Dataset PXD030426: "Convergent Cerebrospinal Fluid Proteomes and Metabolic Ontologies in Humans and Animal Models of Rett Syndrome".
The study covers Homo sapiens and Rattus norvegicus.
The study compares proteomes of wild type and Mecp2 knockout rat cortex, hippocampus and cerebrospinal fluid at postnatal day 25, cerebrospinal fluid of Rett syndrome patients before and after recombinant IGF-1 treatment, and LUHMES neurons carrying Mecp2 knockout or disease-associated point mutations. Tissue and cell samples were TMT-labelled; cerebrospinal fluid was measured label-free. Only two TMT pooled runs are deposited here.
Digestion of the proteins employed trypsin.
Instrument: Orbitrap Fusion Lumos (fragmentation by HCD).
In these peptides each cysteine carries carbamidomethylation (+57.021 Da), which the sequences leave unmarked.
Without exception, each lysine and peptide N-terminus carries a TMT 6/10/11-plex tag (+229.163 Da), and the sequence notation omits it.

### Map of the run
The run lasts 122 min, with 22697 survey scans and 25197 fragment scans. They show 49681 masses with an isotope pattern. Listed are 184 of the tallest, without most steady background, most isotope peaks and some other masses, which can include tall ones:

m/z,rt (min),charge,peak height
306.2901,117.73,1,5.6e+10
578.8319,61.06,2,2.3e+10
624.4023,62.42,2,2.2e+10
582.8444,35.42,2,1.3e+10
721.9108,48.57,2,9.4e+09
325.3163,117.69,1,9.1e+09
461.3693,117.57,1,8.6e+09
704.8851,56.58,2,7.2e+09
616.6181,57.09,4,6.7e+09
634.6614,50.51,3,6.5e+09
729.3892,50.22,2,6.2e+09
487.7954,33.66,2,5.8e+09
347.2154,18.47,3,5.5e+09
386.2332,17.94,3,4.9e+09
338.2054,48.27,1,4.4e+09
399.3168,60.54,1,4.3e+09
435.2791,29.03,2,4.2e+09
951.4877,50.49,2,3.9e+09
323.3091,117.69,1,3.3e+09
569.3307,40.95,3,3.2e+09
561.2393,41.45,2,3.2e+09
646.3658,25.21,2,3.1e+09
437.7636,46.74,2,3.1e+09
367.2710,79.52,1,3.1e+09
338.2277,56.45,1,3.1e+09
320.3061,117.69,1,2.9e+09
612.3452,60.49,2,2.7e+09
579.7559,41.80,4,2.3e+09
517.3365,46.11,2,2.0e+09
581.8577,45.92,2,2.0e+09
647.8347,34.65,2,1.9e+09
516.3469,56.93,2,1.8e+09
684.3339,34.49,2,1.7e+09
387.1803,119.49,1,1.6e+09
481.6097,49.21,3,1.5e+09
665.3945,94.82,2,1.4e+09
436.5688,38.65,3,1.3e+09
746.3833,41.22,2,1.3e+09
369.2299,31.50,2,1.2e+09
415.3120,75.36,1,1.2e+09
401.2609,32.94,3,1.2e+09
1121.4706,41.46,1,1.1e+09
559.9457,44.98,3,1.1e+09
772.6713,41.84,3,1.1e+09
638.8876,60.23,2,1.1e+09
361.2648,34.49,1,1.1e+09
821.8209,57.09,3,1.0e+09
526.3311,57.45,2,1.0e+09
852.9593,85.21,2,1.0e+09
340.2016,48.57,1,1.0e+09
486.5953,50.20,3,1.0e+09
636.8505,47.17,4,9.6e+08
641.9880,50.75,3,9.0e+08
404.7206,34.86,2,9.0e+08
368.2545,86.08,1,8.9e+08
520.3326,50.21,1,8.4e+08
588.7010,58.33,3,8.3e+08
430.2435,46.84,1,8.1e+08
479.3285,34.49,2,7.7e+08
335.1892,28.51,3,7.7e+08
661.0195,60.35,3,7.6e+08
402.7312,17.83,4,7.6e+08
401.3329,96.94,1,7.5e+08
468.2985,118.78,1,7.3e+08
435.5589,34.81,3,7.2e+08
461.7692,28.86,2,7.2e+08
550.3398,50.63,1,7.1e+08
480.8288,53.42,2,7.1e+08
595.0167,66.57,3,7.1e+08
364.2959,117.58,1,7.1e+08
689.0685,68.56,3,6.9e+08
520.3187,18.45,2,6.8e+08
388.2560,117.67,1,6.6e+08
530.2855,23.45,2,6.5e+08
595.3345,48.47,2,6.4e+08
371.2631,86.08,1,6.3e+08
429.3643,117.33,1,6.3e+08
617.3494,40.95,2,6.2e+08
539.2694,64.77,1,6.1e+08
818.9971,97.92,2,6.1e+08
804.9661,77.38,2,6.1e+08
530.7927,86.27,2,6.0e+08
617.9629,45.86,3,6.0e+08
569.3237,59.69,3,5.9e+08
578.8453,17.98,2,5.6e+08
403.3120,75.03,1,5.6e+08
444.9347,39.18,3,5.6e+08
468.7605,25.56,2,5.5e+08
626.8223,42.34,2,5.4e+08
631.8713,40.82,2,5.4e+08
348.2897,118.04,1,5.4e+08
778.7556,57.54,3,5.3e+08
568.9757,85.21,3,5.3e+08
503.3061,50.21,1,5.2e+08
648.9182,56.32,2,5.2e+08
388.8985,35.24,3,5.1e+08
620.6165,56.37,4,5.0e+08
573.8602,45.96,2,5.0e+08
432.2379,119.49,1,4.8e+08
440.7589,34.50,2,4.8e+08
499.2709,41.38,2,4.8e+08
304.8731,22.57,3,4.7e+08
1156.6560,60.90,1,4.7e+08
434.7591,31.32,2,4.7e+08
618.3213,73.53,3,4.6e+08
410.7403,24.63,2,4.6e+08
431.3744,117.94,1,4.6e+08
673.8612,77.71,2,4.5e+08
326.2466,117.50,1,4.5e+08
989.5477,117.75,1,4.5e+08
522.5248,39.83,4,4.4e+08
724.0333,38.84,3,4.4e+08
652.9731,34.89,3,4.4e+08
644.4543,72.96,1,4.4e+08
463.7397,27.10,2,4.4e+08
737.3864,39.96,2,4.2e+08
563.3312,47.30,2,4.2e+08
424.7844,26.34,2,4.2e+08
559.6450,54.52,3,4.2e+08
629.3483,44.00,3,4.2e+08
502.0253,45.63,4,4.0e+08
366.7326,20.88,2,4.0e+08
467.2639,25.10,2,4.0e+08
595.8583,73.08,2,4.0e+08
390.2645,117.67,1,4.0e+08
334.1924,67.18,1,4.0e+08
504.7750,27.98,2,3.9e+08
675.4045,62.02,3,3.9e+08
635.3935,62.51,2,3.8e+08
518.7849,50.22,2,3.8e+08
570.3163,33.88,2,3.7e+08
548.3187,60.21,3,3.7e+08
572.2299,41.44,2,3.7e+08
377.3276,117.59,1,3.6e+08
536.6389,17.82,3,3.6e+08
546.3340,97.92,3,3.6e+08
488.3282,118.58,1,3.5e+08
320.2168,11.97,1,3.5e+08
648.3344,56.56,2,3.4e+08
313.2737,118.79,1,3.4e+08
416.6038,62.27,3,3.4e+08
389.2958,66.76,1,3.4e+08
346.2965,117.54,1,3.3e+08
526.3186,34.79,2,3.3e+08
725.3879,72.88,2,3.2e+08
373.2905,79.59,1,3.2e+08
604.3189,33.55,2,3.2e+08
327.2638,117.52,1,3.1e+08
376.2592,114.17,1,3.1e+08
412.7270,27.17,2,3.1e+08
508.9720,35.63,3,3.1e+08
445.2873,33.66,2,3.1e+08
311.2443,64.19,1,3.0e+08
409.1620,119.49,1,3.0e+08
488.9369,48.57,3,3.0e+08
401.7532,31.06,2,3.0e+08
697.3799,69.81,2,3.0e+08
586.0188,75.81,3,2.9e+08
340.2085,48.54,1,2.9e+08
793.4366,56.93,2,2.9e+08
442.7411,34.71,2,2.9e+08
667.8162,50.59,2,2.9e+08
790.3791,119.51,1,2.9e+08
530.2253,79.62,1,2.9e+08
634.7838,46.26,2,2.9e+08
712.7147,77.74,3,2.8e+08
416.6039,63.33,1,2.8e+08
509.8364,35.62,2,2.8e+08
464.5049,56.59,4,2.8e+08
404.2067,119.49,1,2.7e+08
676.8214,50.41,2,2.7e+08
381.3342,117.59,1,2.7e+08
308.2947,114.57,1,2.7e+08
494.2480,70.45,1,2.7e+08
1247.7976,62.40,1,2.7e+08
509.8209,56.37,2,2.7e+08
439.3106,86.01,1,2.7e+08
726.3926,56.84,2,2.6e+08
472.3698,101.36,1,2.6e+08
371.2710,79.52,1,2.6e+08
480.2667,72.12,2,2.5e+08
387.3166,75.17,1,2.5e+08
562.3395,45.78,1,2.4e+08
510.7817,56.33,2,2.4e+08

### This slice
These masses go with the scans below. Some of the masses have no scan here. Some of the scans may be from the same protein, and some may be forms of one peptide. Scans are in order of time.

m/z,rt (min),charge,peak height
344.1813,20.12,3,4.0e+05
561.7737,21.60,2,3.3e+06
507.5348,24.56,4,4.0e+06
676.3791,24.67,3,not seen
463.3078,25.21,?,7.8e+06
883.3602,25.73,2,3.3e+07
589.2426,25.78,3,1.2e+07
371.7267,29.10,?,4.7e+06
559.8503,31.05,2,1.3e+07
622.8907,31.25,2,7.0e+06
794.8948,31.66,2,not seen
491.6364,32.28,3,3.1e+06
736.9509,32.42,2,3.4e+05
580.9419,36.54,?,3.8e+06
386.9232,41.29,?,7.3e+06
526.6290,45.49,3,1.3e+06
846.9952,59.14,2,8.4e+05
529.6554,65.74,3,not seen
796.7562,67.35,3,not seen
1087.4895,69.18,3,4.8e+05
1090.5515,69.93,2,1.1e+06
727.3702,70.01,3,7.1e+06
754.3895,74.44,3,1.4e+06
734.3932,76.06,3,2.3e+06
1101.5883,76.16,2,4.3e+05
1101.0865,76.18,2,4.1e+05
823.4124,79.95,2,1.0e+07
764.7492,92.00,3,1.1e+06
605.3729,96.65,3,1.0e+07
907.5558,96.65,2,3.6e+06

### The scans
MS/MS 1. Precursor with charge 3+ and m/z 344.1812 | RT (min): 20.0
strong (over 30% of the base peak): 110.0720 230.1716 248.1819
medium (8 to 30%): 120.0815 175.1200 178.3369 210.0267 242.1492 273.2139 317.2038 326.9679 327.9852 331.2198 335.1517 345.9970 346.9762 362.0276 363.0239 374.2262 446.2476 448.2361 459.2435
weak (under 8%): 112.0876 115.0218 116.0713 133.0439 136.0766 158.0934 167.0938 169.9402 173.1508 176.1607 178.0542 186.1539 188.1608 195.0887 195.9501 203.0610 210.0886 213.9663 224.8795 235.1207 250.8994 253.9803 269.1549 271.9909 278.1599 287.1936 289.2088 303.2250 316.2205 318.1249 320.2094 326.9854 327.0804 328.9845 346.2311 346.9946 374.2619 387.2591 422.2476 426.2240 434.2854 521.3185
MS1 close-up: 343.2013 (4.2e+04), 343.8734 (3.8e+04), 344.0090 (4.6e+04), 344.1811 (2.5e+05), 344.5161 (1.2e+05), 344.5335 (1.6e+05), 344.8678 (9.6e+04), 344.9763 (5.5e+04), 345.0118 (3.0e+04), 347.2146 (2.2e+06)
Matched peaks: none made
Proposed peptide: no reliable match

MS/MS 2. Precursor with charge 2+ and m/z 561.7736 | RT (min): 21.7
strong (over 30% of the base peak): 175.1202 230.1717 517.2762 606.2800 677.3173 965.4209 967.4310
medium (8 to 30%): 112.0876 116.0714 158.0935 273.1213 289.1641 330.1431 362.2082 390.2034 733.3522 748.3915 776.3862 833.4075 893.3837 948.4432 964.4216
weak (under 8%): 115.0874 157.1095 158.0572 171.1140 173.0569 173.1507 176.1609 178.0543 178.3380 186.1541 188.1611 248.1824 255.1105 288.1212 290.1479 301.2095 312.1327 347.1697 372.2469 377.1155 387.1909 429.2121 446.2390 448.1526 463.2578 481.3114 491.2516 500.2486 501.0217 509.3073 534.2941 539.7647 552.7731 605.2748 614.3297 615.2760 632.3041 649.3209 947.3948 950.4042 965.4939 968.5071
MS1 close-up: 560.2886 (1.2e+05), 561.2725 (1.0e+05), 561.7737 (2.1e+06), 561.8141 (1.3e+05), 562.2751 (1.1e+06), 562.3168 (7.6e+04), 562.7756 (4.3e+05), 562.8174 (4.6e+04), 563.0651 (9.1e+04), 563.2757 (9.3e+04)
Matched peaks:
175.1202 y1+
290.1479 y2+
347.1697 y3+
446.2390 y4+
517.2762 y5+
632.3041 y6+
733.3522 y7+
390.2034 b1+
491.2516 b2+
606.2800 b3+
677.3173 b4+
776.3862 b5+
833.4075 b6+
948.4432 b7+
157.1095 y1-H2O+
158.0935 y1-NH3+
273.1213 y2-NH3+
330.1431 y3-NH3+
429.2121 y4-NH3+
500.2486 y5-NH3+
615.2760 y6-NH3+
362.2082 a1+
463.2578 a2+
649.3209 a4+
748.3915 a5+
552.7731 precursor-H2O++
171.1140 AV internal
173.0569 GD internal
288.1212 TDA internal
387.1909 TDAV internal
112.0876 R-NH3 immonium
230.1717 tag ion
Proposed peptide: CTDAVGDR
Match confidence: high
Protein: Complement component C9 (C9, P02748, Homo sapiens)

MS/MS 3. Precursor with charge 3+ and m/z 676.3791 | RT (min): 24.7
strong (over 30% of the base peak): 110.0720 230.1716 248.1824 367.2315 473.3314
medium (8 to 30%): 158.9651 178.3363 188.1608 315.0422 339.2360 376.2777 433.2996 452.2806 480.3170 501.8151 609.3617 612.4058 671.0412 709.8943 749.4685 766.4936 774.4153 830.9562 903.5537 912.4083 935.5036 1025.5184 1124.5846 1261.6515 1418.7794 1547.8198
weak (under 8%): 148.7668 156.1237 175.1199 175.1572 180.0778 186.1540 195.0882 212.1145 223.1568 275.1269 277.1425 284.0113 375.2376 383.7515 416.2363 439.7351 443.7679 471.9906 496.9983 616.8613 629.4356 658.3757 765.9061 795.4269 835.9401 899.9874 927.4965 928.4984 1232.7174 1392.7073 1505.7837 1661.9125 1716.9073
Matched peaks:
376.2777 y1+
473.3314 y2+
629.4356 y3+
766.4936 y4+
383.7515 y4++
903.5537 y5+
452.2806 y5++
501.8151 y6++
1232.7174 y8+
616.8613 y8++
1418.7794 y10+
709.8943 y10++
1547.8198 y11+
774.4153 y11++
830.9562 y12++
367.2315 b1+
480.3170 b2+
609.3617 b3+
795.4269 b5+
1025.5184 b7+
1124.5846 b8+
1261.6515 b9+
612.4058 y3-NH3+
749.4685 y4-NH3+
375.2376 y4-NH3++
443.7679 y5-NH3++
765.9061 y11-NH3++
439.7351 b6-H2O++
339.2360 a1+
275.1269 HH internal
110.0720 H immonium
230.1716 tag ion
Proposed peptide: HIEGETEVHHRPK
Match confidence: high
Protein: Cadherin-18 (CDH18, Q13634, Homo sapiens)

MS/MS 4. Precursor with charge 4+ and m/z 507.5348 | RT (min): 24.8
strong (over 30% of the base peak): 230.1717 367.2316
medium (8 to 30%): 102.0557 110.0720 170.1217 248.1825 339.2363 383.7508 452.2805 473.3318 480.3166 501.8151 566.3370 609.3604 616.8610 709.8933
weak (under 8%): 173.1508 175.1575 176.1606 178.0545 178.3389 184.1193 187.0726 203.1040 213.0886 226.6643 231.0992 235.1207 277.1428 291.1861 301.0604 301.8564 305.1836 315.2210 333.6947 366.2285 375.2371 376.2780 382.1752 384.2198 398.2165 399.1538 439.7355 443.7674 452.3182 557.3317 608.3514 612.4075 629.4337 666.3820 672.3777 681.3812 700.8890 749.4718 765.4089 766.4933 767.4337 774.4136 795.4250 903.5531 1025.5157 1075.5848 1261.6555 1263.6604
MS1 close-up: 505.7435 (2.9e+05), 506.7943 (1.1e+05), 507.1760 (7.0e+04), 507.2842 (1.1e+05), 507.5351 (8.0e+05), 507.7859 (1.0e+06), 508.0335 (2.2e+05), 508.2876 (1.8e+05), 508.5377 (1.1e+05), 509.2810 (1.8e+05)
The same neutral mass as scan 3, at another charge and at about the same time. Shared peaks include scan 3's y4+, y4++, y5+, y5++, y6++, y8++, y10++ and y11++.
Matched peaks:
376.2780 y1+
473.3318 y2+
629.4337 y3+
315.2210 y3++
766.4933 y4+
383.7508 y4++
903.5531 y5+
452.2805 y5++
301.8564 y5+++
501.8151 y6++
566.3370 y7++
616.8610 y8++
681.3812 y9++
709.8933 y10++
774.4136 y11++
367.2316 b1+
184.1193 b1++
480.3166 b2+
609.3604 b3+
305.1836 b3++
666.3820 b4+
333.6947 b4++
795.4250 b5+
398.2165 b5++
1025.5157 b7+
1261.6555 b9+
612.4075 y3-NH3+
749.4718 y4-NH3+
375.2371 y4-NH3++
443.7674 y5-NH3++
557.3317 y7-H2O++
608.3514 y8-NH3++
672.3777 y9-H2O++
700.8890 y10-H2O++
765.4089 y11-H2O++
439.7355 b6-H2O++
339.2363 a1+
452.3182 a2+
767.4337 a5+
187.0726 EG internal
203.1040 ET-CO internal
213.0886 ET-H2O internal
231.0992 ET internal
102.0557 E immonium
110.0720 H immonium
230.1717 tag ion
Proposed peptide: HIEGETEVHHRPK
Match confidence: high
Protein: Cadherin-18 (CDH18, Q13634, Homo sapiens)

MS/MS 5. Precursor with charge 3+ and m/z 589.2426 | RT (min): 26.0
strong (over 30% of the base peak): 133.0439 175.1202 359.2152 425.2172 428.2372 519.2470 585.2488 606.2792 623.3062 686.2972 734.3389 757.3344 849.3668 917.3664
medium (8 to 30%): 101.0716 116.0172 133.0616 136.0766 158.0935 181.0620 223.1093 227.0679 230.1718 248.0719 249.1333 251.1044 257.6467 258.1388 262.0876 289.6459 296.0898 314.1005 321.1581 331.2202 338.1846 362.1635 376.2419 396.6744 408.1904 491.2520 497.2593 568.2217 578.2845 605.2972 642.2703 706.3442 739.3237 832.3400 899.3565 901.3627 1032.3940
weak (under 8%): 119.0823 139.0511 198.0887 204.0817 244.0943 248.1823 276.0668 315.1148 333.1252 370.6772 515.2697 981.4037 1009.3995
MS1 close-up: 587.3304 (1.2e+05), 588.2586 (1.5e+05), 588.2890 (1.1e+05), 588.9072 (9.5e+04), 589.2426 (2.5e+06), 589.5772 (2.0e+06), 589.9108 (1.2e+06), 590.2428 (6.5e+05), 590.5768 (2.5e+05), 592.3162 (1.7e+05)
Matched peaks:
175.1202 y1+
338.1846 y2+
425.2172 y3+
585.2488 y4+
686.2972 y5+
757.3344 y6+
917.3664 y7+
1032.3940 y8+
359.2152 b1+
519.2470 b2+
606.2792 b3+
734.3389 b4+
849.3668 b5+
1009.3995 b6+
158.0935 y1-NH3+
321.1581 y2-NH3+
408.1904 y3-NH3+
568.2217 y4-NH3+
739.3237 y6-H2O+
899.3565 y7-H2O+
832.3400 b5-NH3+
331.2202 a1+
491.2520 a2+
578.2845 a3+
706.3442 a4+
981.4037 a6+
223.1093 SY-CO internal
244.0943 QD internal
248.0719 CS internal
251.1044 SY internal
262.0876 TC internal
276.0668 DC internal
315.1148 CAT-H2O internal
333.1252 CAT internal
101.0716 Q immonium
133.0439 C(cam) immonium
136.0766 Y immonium
230.1718 tag ion
Proposed peptide: ECSQDCATCSYR
Match confidence: high
Protein: Proenkephalin-A (PENK, P01210, Homo sapiens)

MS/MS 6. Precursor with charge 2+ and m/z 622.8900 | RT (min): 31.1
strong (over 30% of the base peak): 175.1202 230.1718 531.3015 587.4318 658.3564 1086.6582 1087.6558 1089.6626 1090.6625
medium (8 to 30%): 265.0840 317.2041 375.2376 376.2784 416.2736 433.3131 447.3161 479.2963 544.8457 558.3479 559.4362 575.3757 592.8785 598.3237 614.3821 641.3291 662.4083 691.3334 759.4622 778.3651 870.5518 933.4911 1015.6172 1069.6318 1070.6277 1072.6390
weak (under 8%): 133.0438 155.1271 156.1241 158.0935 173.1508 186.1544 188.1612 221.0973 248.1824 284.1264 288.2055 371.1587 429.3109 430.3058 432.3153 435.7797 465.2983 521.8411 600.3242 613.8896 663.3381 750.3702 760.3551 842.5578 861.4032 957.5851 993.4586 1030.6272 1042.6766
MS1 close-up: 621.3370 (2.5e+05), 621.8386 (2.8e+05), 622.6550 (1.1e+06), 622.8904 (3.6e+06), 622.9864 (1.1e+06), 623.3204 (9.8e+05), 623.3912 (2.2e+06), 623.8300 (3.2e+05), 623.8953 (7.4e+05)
Matched peaks:
175.1202 y1+
288.2055 y2+
375.2376 y3+
658.3564 y6+
587.4318 b1+
870.5518 b4+
435.7797 b4++
957.5851 b5+
479.2963 b5++
158.0935 y1-NH3+
641.3291 y6-NH3+
559.4362 a1+
842.5578 a4+
613.8896 precursor-H2O++
614.3821 precursor-NH3++
284.1264 PGE internal
371.1587 PGES internal
230.1718 tag ion
Proposed peptide: KPGESLR
Match confidence: medium
Protein: Immunoglobulin heavy variable 5-10-1 (IGHV5-10-1, A0A0J9YXX1, Homo sapiens), if the peptide is right

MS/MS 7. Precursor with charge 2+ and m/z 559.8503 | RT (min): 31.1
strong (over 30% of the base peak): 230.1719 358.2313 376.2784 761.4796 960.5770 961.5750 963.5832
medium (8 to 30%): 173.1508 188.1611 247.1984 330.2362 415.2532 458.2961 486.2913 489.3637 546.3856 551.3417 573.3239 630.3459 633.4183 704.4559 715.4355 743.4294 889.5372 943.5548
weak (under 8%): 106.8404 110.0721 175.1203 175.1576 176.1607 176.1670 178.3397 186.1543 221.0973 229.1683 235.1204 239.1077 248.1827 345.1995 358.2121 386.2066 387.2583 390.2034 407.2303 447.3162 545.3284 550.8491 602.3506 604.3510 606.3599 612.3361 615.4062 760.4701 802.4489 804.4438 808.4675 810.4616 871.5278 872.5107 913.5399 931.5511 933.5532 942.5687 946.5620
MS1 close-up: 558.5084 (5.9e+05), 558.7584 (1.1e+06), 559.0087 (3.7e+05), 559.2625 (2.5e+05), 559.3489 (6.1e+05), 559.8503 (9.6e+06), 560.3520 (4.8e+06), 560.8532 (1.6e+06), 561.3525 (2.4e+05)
Matched peaks:
376.2784 y1+
489.3637 y2+
546.3856 y3+
633.4183 y4+
704.4559 y5+
761.4796 y6+
358.2313 b1+
415.2532 b2+
486.2913 b3+
573.3239 b4+
630.3459 b5+
743.4294 b6+
615.4062 y4-H2O+
612.3361 b5-H2O+
330.2362 a1+
387.2583 a2+
458.2961 a3+
545.3284 a4+
602.3506 a5+
715.4355 a6+
550.8491 precursor-H2O++
551.3417 precursor-NH3++
230.1719 tag ion
Proposed peptide: QGASGIK
Match confidence: high
Protein: Vitamin K-dependent protein S (PROS1, P07225, Homo sapiens)

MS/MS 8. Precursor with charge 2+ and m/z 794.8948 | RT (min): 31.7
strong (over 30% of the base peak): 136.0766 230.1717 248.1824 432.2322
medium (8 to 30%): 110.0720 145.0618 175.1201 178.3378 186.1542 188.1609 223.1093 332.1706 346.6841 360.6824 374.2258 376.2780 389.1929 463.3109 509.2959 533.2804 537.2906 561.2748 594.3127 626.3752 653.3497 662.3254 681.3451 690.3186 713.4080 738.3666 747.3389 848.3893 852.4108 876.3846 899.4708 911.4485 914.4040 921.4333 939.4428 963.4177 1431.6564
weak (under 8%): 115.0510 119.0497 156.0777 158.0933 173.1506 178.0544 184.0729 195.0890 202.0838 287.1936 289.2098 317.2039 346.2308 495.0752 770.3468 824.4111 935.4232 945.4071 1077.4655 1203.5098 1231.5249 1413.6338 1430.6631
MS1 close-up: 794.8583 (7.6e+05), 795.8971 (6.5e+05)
Matched peaks:
376.2780 y1+
463.3109 y2+
626.3752 y3+
713.4080 y4+
899.4708 y6+
317.2039 b1+
432.2322 b2+
561.2748 b3+
690.3186 b4+
747.3389 b5+
876.3846 b6+
963.4177 b7+
945.4071 b7-H2O+
289.2098 a1+
533.2804 a3+
662.3254 a4+
848.3893 a6+
935.4232 a7+
136.0766 Y immonium
230.1717 tag ion
Proposed peptide: SDEEGESYSK
Match confidence: fairly high
Protein: Proenkephalin-A (PENK, P01210, Homo sapiens)

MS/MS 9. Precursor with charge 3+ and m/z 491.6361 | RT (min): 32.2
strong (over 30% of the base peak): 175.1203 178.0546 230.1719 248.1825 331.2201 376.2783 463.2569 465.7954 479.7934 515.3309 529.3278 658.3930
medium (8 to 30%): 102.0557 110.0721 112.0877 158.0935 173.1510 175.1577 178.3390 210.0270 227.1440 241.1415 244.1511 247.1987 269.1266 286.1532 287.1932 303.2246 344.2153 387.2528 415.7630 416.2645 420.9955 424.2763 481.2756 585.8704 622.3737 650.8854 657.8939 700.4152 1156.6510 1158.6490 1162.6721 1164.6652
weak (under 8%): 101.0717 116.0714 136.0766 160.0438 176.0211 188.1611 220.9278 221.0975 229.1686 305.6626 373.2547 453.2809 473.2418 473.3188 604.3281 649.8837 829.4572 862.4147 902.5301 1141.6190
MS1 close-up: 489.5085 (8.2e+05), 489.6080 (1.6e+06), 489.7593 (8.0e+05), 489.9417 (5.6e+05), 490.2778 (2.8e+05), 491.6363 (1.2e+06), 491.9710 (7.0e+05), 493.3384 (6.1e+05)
Matched peaks:
175.1203 y1+
416.2645 y3+
515.3309 y4+
700.4152 y6+
829.4572 y7+
287.1932 b1+
387.2528 b3++
415.7630 b4++
479.7934 b5++
529.3278 b6++
585.8704 b7++
158.0935 y1-NH3+
286.1532 y2-NH3+
101.0717 Q immonium
102.0557 E immonium
112.0877 R-NH3 immonium
230.1719 tag ion
Proposed peptide: GKEGQVLQR
Match confidence: high
Protein: Cadherin-11 (CDH11, P55287, Homo sapiens)

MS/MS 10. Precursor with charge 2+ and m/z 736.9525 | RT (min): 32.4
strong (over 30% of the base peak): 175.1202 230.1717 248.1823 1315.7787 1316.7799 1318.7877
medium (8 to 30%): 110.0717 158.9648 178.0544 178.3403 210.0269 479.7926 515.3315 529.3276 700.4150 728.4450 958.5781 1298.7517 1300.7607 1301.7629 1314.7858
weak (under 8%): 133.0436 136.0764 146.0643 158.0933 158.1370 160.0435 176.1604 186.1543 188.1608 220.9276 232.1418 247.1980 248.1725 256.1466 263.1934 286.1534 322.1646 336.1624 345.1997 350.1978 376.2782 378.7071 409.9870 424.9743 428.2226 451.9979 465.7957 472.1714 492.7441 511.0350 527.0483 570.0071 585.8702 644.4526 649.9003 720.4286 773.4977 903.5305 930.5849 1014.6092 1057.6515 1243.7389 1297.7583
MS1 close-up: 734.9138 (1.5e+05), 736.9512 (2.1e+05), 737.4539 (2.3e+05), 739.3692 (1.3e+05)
The same neutral mass as scan 9, in a different charge state and at about the same time. Recurring here: that scan's b5++, b6++, b7++, y1+, y4+ and y6+.
Matched peaks:
175.1202 y1+
515.3315 y4+
700.4150 y6+
644.4526 b2+
773.4977 b3+
958.5781 b5+
479.7926 b5++
1057.6515 b6+
529.3276 b6++
585.8702 b7++
649.9003 b8++
158.0933 y1-NH3+
286.1534 y2-NH3+
930.5849 a5+
728.4450 precursor-NH3++
230.1717 tag ion
Proposed peptide: GKEGQVLQR
Match confidence: high
Protein: Cadherin-11 (CDH11, P55287, Homo sapiens)

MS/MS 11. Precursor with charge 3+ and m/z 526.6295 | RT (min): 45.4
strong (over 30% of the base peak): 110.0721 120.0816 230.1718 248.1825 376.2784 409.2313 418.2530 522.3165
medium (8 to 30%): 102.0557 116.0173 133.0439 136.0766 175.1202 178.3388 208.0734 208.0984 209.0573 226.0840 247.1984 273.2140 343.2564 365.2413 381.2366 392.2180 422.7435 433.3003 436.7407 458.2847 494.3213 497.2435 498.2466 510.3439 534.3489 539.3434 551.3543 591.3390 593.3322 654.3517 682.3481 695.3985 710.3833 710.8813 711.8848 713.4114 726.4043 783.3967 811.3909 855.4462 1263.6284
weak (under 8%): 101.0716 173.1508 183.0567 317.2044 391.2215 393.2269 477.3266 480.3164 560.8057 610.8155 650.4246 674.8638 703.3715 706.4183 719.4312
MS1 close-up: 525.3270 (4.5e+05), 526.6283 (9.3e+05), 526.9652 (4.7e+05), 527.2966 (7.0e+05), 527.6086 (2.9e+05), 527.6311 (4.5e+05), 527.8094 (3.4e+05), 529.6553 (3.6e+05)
Matched peaks:
376.2784 y1+
433.3003 y2+
593.3322 y3+
706.4183 y4+
560.8057 y7++
343.2564 b1+
458.2847 b2+
436.7407 b5++
409.2313 y5-H2O++
726.4043 b4-NH3+
855.4462 b5-NH3+
102.0557 E immonium
133.0439 C(cam) immonium
230.1718 tag ion
Proposed peptide: IDREEICGK
Match confidence: very low
Other candidates: LDREEICGK (very low); IDREELCGK (very low)
The sequence fits with Ile and with Leu.
Protein: Protocadherin gamma-B3 (PCDHGB3, Q9Y5G1, Homo sapiens) (or a close relative)

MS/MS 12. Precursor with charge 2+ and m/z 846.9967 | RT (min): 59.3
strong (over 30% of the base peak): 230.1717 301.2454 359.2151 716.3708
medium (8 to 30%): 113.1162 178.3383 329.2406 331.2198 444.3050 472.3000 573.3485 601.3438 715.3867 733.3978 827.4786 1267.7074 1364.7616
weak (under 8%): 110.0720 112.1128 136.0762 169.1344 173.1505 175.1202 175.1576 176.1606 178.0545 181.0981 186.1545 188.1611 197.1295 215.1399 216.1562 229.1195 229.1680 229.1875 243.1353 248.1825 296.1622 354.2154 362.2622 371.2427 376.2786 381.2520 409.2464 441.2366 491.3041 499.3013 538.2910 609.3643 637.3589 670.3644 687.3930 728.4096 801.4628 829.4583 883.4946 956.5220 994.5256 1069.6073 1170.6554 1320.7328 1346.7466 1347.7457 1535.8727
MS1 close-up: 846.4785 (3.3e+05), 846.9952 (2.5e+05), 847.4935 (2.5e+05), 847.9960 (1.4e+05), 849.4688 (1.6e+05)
Matched peaks:
175.1202 y1+
371.2427 y3+
499.3013 y4+
728.4096 y6+
827.4786 y7+
956.5220 y8+
1069.6073 y9+
1170.6554 y10+
1267.7074 y11+
1364.7616 y12+
329.2406 b1+
354.2154 y3-NH3+
1346.7466 y12-H2O+
1347.7457 y12-NH3+
301.2454 a1+
296.1622 PPT internal
409.2464 PPTL internal
441.2366 PTLE internal
538.2910 PPTLE internal
637.3589 PPTLEV internal
230.1717 tag ion
Proposed peptide: VPPTLEVTQQPVR
Match confidence: high
Protein: Tyrosine-protein phosphatase non-receptor type substrate 1 (SIRPA, P78324, Homo sapiens) (or a close relative)

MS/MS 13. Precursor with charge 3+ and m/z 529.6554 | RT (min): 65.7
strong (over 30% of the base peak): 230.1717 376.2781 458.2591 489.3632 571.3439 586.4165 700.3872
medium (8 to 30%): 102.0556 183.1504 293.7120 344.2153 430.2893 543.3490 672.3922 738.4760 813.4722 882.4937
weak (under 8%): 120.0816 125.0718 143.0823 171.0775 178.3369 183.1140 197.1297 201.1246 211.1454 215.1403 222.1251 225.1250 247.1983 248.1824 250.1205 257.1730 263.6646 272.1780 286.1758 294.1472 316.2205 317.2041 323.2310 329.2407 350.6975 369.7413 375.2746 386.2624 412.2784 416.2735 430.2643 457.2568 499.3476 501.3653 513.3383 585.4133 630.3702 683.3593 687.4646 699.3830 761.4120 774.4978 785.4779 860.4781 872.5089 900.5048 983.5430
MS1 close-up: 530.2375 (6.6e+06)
Matched peaks:
376.2781 y1+
489.3632 y2+
586.4165 y3+
293.7120 y3++
687.4646 y4+
774.4978 y5+
344.2153 b1+
458.2591 b2+
571.3439 b3+
700.3872 b4+
813.4722 b5+
900.5048 b6+
683.3593 b4-NH3+
882.4937 b6-H2O+
983.5430 b7-H2O+
316.2205 a1+
430.2643 a2+
543.3490 a3+
672.3922 a4+
785.4779 a5+
872.5089 a6+
183.1140 LS-H2O internal
183.1504 PL-CO internal
201.1246 LS internal
211.1454 PL internal
102.0556 E immonium
230.1717 tag ion
Proposed peptide: NNLELSTPLK
Match confidence: high
Protein: Vitamin K-dependent protein S (PROS1, P07225, Homo sapiens)

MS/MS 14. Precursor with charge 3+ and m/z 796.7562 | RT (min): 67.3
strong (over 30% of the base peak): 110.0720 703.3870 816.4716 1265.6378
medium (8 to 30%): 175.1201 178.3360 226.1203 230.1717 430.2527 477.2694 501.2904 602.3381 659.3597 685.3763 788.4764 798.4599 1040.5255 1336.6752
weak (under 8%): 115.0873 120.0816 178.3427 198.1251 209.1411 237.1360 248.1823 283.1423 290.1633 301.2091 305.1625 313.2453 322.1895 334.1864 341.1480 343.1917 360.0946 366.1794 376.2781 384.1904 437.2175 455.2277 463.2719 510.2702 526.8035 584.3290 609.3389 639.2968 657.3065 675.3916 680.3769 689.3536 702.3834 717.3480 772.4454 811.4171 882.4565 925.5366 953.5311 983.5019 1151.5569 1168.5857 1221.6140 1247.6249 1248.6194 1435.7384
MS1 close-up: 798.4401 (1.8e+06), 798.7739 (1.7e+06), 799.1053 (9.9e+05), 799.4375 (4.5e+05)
Matched peaks:
175.1201 y1+
322.1895 y2+
510.2702 y4+
609.3389 y5+
680.3769 y6+
811.4171 y7+
882.4565 y8+
983.5019 y9+
1040.5255 y10+
1168.5857 y11+
1265.6378 y12+
1336.6752 y13+
1435.7384 y14+
301.2091 b1+
430.2527 b2+
501.2904 b3+
602.3381 b4+
703.3870 b5+
816.4716 b6+
953.5311 b7+
477.2694 b7++
526.8035 b8++
305.1625 y2-NH3+
1151.5569 y11-NH3+
1247.6249 y12-H2O+
1248.6194 y12-NH3+
584.3290 b4-H2O+
685.3763 b5-H2O+
798.4599 b6-H2O+
675.3916 a5+
788.4764 a6+
925.5366 a7+
198.1251 PQ-CO internal
209.1411 HV-CO internal
226.1203 PQ internal
237.1360 HV internal
283.1423 PQG internal
384.1904 PQGT internal
455.2277 PQGTA internal
110.0720 H immonium
120.0816 F immonium
230.1717 tag ion
Proposed peptide: AEATTLHVAPQGTAMAVSTFR
Match confidence: high
Protein: Complement component C8 gamma chain (C8G, P07360, Homo sapiens)

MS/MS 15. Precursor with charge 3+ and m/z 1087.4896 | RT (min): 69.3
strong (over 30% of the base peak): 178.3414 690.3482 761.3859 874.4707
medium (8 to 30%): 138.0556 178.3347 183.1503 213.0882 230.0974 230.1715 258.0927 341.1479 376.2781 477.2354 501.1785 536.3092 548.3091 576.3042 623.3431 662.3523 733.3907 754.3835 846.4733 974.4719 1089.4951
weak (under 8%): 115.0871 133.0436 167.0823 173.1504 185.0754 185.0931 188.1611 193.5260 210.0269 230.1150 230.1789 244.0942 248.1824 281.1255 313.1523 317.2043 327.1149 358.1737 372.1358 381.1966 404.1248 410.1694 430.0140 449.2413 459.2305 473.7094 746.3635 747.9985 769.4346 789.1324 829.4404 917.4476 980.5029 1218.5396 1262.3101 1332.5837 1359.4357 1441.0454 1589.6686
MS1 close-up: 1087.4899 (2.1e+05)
Matched peaks:
376.2781 y1+
536.3092 y2+
623.3431 y3+
754.3835 y4+
917.4476 y5+
459.2305 y5++
974.4719 y6+
1089.4951 y7+
1218.5396 y8+
1332.5837 y9+
1589.6686 y11+
317.2043 b1+
477.2354 b2+
576.3042 b3+
690.3482 b4+
761.3859 b5+
874.4707 b6+
449.2413 a2+
548.3091 a3+
662.3523 a4+
733.3907 a5+
846.4733 a6+
167.0823 SP-H2O internal
185.0931 SP internal
213.0882 PD internal
230.0974 PC-CO internal
244.0942 DQ internal
258.0927 PC internal
341.1479 PDQ internal
372.1358 PCN internal
404.1248 DQC internal
501.1785 PDQC internal
133.0436 C(cam) immonium
230.1715 tag ion
Proposed peptide: SCVNAIPDQCSPLPCNEDGYMSCK
Match confidence: high
Protein: Vitamin K-dependent protein S (PROS1, P07225, Homo sapiens)

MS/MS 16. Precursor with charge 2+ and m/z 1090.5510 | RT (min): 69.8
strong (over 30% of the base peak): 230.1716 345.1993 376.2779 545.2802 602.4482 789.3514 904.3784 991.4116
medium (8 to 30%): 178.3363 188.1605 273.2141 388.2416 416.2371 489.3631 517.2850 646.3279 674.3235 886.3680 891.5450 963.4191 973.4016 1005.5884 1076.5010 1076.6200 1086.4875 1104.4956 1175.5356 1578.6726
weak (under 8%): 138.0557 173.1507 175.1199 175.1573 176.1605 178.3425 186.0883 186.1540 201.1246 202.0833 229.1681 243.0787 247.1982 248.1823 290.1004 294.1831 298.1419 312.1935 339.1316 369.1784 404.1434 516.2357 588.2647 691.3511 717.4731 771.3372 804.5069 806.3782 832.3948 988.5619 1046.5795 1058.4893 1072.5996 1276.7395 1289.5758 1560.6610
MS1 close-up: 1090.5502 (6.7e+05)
Matched peaks:
376.2779 y1+
489.3631 y2+
602.4482 y3+
717.4731 y4+
804.5069 y5+
891.5450 y6+
1005.5884 y7+
1076.6200 y8+
1276.7395 y10+
345.1993 b1+
416.2371 b2+
545.2802 b3+
674.3235 b4+
789.3514 b5+
904.3784 b6+
991.4116 b7+
1104.4956 b8+
1175.5356 b9+
1289.5758 b10+
1578.6726 b13+
988.5619 y7-NH3+
771.3372 b5-H2O+
886.3680 b6-H2O+
973.4016 b7-H2O+
1086.4875 b8-H2O+
1560.6610 b13-H2O+
388.2416 a2+
517.2850 a3+
646.3279 a4+
963.4191 a7+
1076.5010 a8+
186.0883 AN internal
201.1246 SL internal
202.0833 NS internal
290.1004 SSD internal
404.1434 NSSD internal
230.1716 tag ion
Proposed peptide: DAEEDDSLANSSDLLK
Match confidence: high
Protein: Proenkephalin-A (PENK, P01210, Homo sapiens)

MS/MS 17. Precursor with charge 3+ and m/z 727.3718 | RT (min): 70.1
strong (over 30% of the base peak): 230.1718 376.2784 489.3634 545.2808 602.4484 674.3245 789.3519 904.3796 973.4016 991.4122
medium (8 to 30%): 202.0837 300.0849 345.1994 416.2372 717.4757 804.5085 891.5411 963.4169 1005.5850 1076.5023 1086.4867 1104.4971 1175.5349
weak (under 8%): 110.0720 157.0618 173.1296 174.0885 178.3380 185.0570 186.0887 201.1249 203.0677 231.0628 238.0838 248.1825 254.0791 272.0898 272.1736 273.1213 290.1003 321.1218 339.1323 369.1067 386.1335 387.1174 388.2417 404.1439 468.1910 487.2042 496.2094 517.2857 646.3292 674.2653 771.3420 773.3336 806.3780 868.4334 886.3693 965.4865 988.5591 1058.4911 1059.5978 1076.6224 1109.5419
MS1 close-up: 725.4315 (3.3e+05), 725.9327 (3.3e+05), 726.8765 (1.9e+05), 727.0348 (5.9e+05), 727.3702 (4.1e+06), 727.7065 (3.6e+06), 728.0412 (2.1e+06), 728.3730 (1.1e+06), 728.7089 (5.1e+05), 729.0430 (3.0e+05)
The same neutral mass as scan 16, in a different charge state and at about the same time. Recurring here: scan 16's y1+, y2+, y3+, y4+, y5+, y6+, y7+ and y8+.
Matched peaks:
376.2784 y1+
489.3634 y2+
602.4484 y3+
717.4757 y4+
804.5085 y5+
891.5411 y6+
1005.5850 y7+
1076.6224 y8+
345.1994 b1+
416.2372 b2+
545.2808 b3+
674.3245 b4+
789.3519 b5+
904.3796 b6+
991.4122 b7+
1104.4971 b8+
1175.5349 b9+
988.5591 y7-NH3+
1059.5978 y8-NH3+
771.3420 b5-H2O+
886.3693 b6-H2O+
973.4016 b7-H2O+
1086.4867 b8-H2O+
388.2417 a2+
517.2857 a3+
646.3292 a4+
963.4169 a7+
1076.5023 a8+
173.1296 SL-CO internal
174.0885 NS-CO internal
185.0570 DS-H2O internal
186.0887 AN internal
201.1249 SL internal
202.0837 NS internal
203.0677 DS internal
231.0628 DD internal
272.0898 SSD-H2O internal
273.1213 ANS internal
290.1003 SSD internal
404.1439 NSSD internal
230.1718 tag ion
Proposed peptide: DAEEDDSLANSSDLLK
Match confidence: high
Protein: Proenkephalin-A (PENK, P01210, Homo sapiens)

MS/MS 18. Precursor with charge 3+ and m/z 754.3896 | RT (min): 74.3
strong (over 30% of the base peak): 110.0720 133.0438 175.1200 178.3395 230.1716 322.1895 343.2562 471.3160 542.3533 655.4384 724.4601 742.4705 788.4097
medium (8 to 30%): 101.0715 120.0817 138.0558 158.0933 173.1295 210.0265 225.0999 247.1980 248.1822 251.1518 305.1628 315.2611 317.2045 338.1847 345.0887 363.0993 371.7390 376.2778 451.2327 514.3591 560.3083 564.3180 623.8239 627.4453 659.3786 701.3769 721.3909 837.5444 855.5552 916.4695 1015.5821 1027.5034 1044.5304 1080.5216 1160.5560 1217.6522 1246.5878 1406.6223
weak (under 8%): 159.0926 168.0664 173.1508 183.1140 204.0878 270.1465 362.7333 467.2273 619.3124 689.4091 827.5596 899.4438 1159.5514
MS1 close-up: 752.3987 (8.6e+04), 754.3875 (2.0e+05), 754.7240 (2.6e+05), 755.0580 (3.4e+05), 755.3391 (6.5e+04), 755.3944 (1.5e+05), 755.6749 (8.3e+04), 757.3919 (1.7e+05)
Matched peaks:
175.1200 y1+
322.1895 y2+
451.2327 y3+
564.3180 y4+
701.3769 y5+
788.4097 y6+
916.4695 y7+
1044.5304 y8+
1159.5514 y9+
1246.5878 y10+
1406.6223 y11+
343.2562 b1+
471.3160 b2+
542.3533 b3+
655.4384 b4+
742.4705 b5+
855.5552 b6+
1015.5821 b7+
1217.6522 b9+
158.0933 y1-NH3+
305.1628 y2-NH3+
899.4438 y7-NH3+
1027.5034 y8-NH3+
724.4601 b5-H2O+
837.5444 b6-H2O+
315.2611 a1+
514.3591 a3+
627.4453 a4+
827.5596 a6+
225.0999 SH internal
251.1518 HL internal
338.1847 SHL internal
345.0887 CSD-H2O internal
363.0993 CSD internal
467.2273 SHLE internal
101.0715 Q immonium
110.0720 H immonium
120.0817 F immonium
133.0438 C(cam) immonium
230.1716 tag ion
1160.5560 y9+ isotope
Proposed peptide: IQALSLCSDQQSHLEFR
Match confidence: high
Protein: Vitamin K-dependent protein S (PROS1, P07225, Homo sapiens)

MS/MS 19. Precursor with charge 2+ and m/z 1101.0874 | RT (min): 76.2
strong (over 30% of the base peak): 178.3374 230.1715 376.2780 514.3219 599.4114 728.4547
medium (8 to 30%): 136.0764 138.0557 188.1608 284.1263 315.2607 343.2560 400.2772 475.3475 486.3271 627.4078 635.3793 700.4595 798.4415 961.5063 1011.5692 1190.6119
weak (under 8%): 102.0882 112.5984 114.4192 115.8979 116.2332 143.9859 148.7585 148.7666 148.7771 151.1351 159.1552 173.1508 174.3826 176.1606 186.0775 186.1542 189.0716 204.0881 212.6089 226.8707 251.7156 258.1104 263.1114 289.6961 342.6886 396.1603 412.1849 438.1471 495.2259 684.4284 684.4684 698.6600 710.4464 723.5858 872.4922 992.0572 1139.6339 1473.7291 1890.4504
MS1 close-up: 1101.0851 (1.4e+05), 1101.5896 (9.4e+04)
Matched peaks:
376.2780 y1+
475.3475 y2+
635.3793 y3+
798.4415 y4+
961.5063 y5+
1190.6119 y8+
1473.7291 y11+
343.2560 b1+
400.2772 b2+
514.3219 b3+
627.4078 b4+
728.4547 b5+
1011.5692 b8+
1139.6339 b10+
710.4464 b5-H2O+
315.2607 a1+
486.3271 a3+
599.4114 a4+
700.4595 a5+
258.1104 ADA internal
284.1263 PAD internal
412.1849 PADAG internal
136.0764 Y immonium
230.1715 tag ion
Proposed peptide: IGNITPADAGTYYCVK
Match confidence: high
Protein: Tyrosine-protein phosphatase non-receptor type substrate 1 (SIRPA, P78324, Homo sapiens)

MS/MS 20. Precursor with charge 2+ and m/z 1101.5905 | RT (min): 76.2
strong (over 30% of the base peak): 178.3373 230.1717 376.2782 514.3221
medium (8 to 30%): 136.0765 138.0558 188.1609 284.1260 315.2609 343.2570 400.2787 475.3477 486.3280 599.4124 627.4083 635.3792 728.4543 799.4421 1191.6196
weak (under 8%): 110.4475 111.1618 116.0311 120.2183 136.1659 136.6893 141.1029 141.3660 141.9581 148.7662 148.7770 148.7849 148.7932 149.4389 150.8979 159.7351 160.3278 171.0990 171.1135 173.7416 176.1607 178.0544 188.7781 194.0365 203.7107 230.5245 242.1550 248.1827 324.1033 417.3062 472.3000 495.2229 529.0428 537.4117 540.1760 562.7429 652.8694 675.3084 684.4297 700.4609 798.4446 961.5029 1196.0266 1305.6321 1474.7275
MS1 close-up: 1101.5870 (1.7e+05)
Matched peaks:
376.2782 y1+
475.3477 y2+
635.3792 y3+
798.4446 y4+
961.5029 y5+
1305.6321 y9+
343.2570 b1+
400.2787 b2+
514.3221 b3+
627.4083 b4+
728.4543 b5+
315.2609 a1+
486.3280 a3+
599.4124 a4+
700.4609 a5+
284.1260 PAD internal
136.0765 Y immonium
230.1717 tag ion
799.4421 y4+ isotope
Proposed peptide: IGNITPADAGTYYCVK with an M+1 precursor
Match confidence: high
Protein: Tyrosine-protein phosphatase non-receptor type substrate 1 (SIRPA, P78324, Homo sapiens)

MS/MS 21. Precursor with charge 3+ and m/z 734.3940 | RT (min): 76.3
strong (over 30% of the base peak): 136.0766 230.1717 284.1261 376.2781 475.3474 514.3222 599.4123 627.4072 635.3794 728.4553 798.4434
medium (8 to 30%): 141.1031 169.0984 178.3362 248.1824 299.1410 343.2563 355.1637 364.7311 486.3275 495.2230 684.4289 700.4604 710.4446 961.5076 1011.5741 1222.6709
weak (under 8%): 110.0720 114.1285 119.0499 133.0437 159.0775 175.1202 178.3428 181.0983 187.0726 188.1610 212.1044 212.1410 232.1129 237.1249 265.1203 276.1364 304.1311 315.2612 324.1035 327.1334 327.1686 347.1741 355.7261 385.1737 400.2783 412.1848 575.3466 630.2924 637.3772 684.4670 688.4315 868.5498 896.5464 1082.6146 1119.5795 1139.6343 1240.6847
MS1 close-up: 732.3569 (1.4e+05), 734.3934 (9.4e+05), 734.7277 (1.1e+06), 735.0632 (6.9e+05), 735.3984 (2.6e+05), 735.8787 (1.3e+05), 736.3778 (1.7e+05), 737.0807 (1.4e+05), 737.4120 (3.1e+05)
The same neutral mass as scan 19, at another charge and at about the same time. Recurring here: scan 19's b5+, b8+, b10+, y1+, y2+, y3+, y4+ and y5+.
Matched peaks:
376.2781 y1+
475.3474 y2+
635.3794 y3+
798.4434 y4+
961.5076 y5+
1119.5795 y7+
343.2563 b1+
400.2783 b2+
514.3222 b3+
627.4072 b4+
728.4553 b5+
896.5464 b7+
1011.5741 b8+
1082.6146 b9+
1139.6343 b10+
1240.6847 b11+
710.4446 b5-H2O+
1222.6709 b11-H2O+
315.2612 a1+
486.3275 a3+
599.4123 a4+
700.4604 a5+
868.5498 a7+
141.1031 PA-CO internal
159.0775 GT internal
169.0984 PA internal
187.0726 AD internal
237.1249 TY-CO internal
265.1203 TY internal
284.1261 PAD internal
299.1410 YY-CO internal
324.1035 YC internal
327.1334 YY internal
355.1637 PADA internal
385.1737 TPAD internal
412.1848 PADAG internal
133.0437 C(cam) immonium
136.0766 Y immonium
230.1717 tag ion
Proposed peptide: IGNITPADAGTYYCVK
Match confidence: high
Protein: Tyrosine-protein phosphatase non-receptor type substrate 1 (SIRPA, P78324, Homo sapiens)

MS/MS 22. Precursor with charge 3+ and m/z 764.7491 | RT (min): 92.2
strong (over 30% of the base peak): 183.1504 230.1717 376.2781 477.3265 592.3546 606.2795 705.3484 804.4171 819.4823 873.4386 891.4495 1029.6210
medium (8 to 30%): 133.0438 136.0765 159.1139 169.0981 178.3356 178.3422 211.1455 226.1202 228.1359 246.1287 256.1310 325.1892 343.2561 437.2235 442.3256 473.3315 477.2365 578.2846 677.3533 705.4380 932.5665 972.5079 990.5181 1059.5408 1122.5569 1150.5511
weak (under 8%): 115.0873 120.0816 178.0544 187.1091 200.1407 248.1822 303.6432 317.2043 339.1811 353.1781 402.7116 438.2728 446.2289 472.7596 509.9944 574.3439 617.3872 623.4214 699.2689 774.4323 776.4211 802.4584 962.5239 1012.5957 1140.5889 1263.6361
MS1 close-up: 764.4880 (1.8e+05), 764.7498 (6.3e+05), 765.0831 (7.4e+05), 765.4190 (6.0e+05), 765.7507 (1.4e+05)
Matched peaks:
376.2781 y1+
477.3265 y2+
592.3546 y3+
705.4380 y4+
819.4823 y5+
932.5665 y6+
1029.6210 y7+
317.2043 b1+
477.2365 b2+
606.2795 b3+
705.3484 b4+
804.4171 b5+
891.4495 b6+
990.5181 b7+
1150.5511 b8+
1263.6361 b9+
574.3439 y3-H2O+
802.4584 y5-NH3+
1012.5957 y7-NH3+
873.4386 b6-H2O+
972.5079 b7-H2O+
578.2846 a3+
677.3533 a4+
776.4211 a5+
962.5239 a7+
1122.5569 a8+
159.1139 VS-CO internal
169.0981 VS-H2O internal
183.1504 LP-CO internal
187.1091 VS internal
200.1407 LN-CO internal
211.1455 LP internal
228.1359 LN internal
325.1892 PLN internal
438.2728 LPLN internal
133.0438 C(cam) immonium
230.1717 tag ion
Proposed peptide: SCEVVSVCLPLNLDTK
Match confidence: high
Protein: Vitamin K-dependent protein S (PROS1, P07225, Homo sapiens)

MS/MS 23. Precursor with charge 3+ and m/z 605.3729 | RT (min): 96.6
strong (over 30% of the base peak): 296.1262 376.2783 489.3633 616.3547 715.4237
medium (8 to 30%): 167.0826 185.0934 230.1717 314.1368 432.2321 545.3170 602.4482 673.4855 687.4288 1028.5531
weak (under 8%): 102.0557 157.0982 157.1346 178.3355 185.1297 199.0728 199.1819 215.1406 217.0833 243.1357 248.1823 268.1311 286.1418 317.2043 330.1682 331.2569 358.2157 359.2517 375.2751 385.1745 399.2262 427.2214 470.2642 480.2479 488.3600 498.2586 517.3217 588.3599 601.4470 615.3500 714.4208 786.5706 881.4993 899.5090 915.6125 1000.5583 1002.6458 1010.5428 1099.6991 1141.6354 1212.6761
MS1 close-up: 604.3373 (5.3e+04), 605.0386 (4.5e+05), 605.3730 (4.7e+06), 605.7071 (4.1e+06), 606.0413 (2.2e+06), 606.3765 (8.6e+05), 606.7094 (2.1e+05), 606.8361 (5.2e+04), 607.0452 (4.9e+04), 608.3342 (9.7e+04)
Matched peaks:
376.2783 y1+
489.3633 y2+
602.4482 y3+
673.4855 y4+
786.5706 y5+
915.6125 y6+
1002.6458 y7+
1099.6991 y8+
317.2043 b1+
432.2321 b2+
545.3170 b3+
616.3547 b4+
715.4237 b5+
899.5090 b7+
1028.5531 b8+
1141.6354 b9+
1212.6761 b10+
359.2517 y1-NH3+
881.4993 b7-H2O+
1010.5428 b8-H2O+
517.3217 a3+
588.3599 a4+
687.4288 a5+
1000.5583 a8+
157.0982 PS-CO internal
157.1346 LA-CO internal
167.0826 PS-H2O internal
185.0934 PS internal
185.1297 LA internal
199.0728 SE-H2O internal
215.1406 EL-CO internal
217.0833 SE internal
243.1357 EL internal
296.1262 PSE-H2O internal
314.1368 PSE internal
330.1682 SEL internal
399.2262 DLAV internal
427.2214 PSEL internal
498.2586 PSELA internal
102.0557 E immonium
230.1717 tag ion
Proposed peptide: SDLAVPSELALLK
Match confidence: high
Protein: Galectin-3-binding protein (LGALS3BP, Q08380, Homo sapiens)

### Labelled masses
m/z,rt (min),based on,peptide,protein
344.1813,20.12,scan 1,no label,-
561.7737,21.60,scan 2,CTDAVGDR,C9
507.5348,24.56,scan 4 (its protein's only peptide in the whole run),HIEGETEVHHRPK,CDH18 (rests on one peptide)
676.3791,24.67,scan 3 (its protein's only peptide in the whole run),HIEGETEVHHRPK,CDH18 (rests on one peptide)
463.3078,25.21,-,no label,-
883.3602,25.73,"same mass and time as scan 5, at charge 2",ECSQDCATCSYR,PENK
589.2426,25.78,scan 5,ECSQDCATCSYR,PENK
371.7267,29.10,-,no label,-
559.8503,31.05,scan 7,QGASGIK,PROS1
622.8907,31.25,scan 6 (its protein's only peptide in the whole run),KPGESLR (uncertain),"IGHV5-10-1, if the peptide is right (rests on one peptide)"
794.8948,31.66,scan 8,SDEEGESYSK,PENK
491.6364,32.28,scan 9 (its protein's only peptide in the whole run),GKEGQVLQR,CDH11 (rests on one peptide)
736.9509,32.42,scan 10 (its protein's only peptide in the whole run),GKEGQVLQR,CDH11 (rests on one peptide)
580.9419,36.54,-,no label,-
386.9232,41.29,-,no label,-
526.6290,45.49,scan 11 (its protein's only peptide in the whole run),IDREEICGK (I or L uncertain),PCDHGB3 (or a close relative) (rests on one peptide)
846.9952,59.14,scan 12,VPPTLEVTQQPVR,SIRPA (or a close relative)
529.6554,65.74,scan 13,NNLELSTPLK,PROS1
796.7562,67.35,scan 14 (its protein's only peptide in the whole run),AEATTLHVAPQGTAMAVSTFR,C8G (rests on one peptide)
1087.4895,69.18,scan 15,SCVNAIPDQCSPLPCNEDGYMSCK,PROS1
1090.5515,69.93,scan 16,DAEEDDSLANSSDLLK,PENK
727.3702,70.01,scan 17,DAEEDDSLANSSDLLK,PENK
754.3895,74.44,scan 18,IQALSLCSDQQSHLEFR,PROS1
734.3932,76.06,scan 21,IGNITPADAGTYYCVK,SIRPA
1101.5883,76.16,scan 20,IGNITPADAGTYYCVK with an M+1 precursor,SIRPA
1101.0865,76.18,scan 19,IGNITPADAGTYYCVK,SIRPA
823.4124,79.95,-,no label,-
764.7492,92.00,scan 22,SCEVVSVCLPLNLDTK,PROS1
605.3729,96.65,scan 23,SDLAVPSELALLK,LGALS3BP
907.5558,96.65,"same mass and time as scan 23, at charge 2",SDLAVPSELALLK,LGALS3BP

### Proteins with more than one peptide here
- Scans 5, 8, 16 and 17: 3 peptides of Proenkephalin-A (PENK, P01210, Homo sapiens). These scans cover residues 25-36, 143-158 and 243-252 of its 267 residues.
- Scans 7, 13, 15, 18 and 22: 5 peptides of Vitamin K-dependent protein S (PROS1, P07225, Homo sapiens). These scans cover residues 112-135, 281-296, 458-464, 562-578 and 582-591 of its 676 residues.
- Scans 12, 19, 20 and 21: 2 peptides of Tyrosine-protein phosphatase non-receptor type substrate 1 (SIRPA, P78324, Homo sapiens). These scans cover residues 108-123 and 252-264 of its 504 residues. 1 of the peptides could also come from a close relative.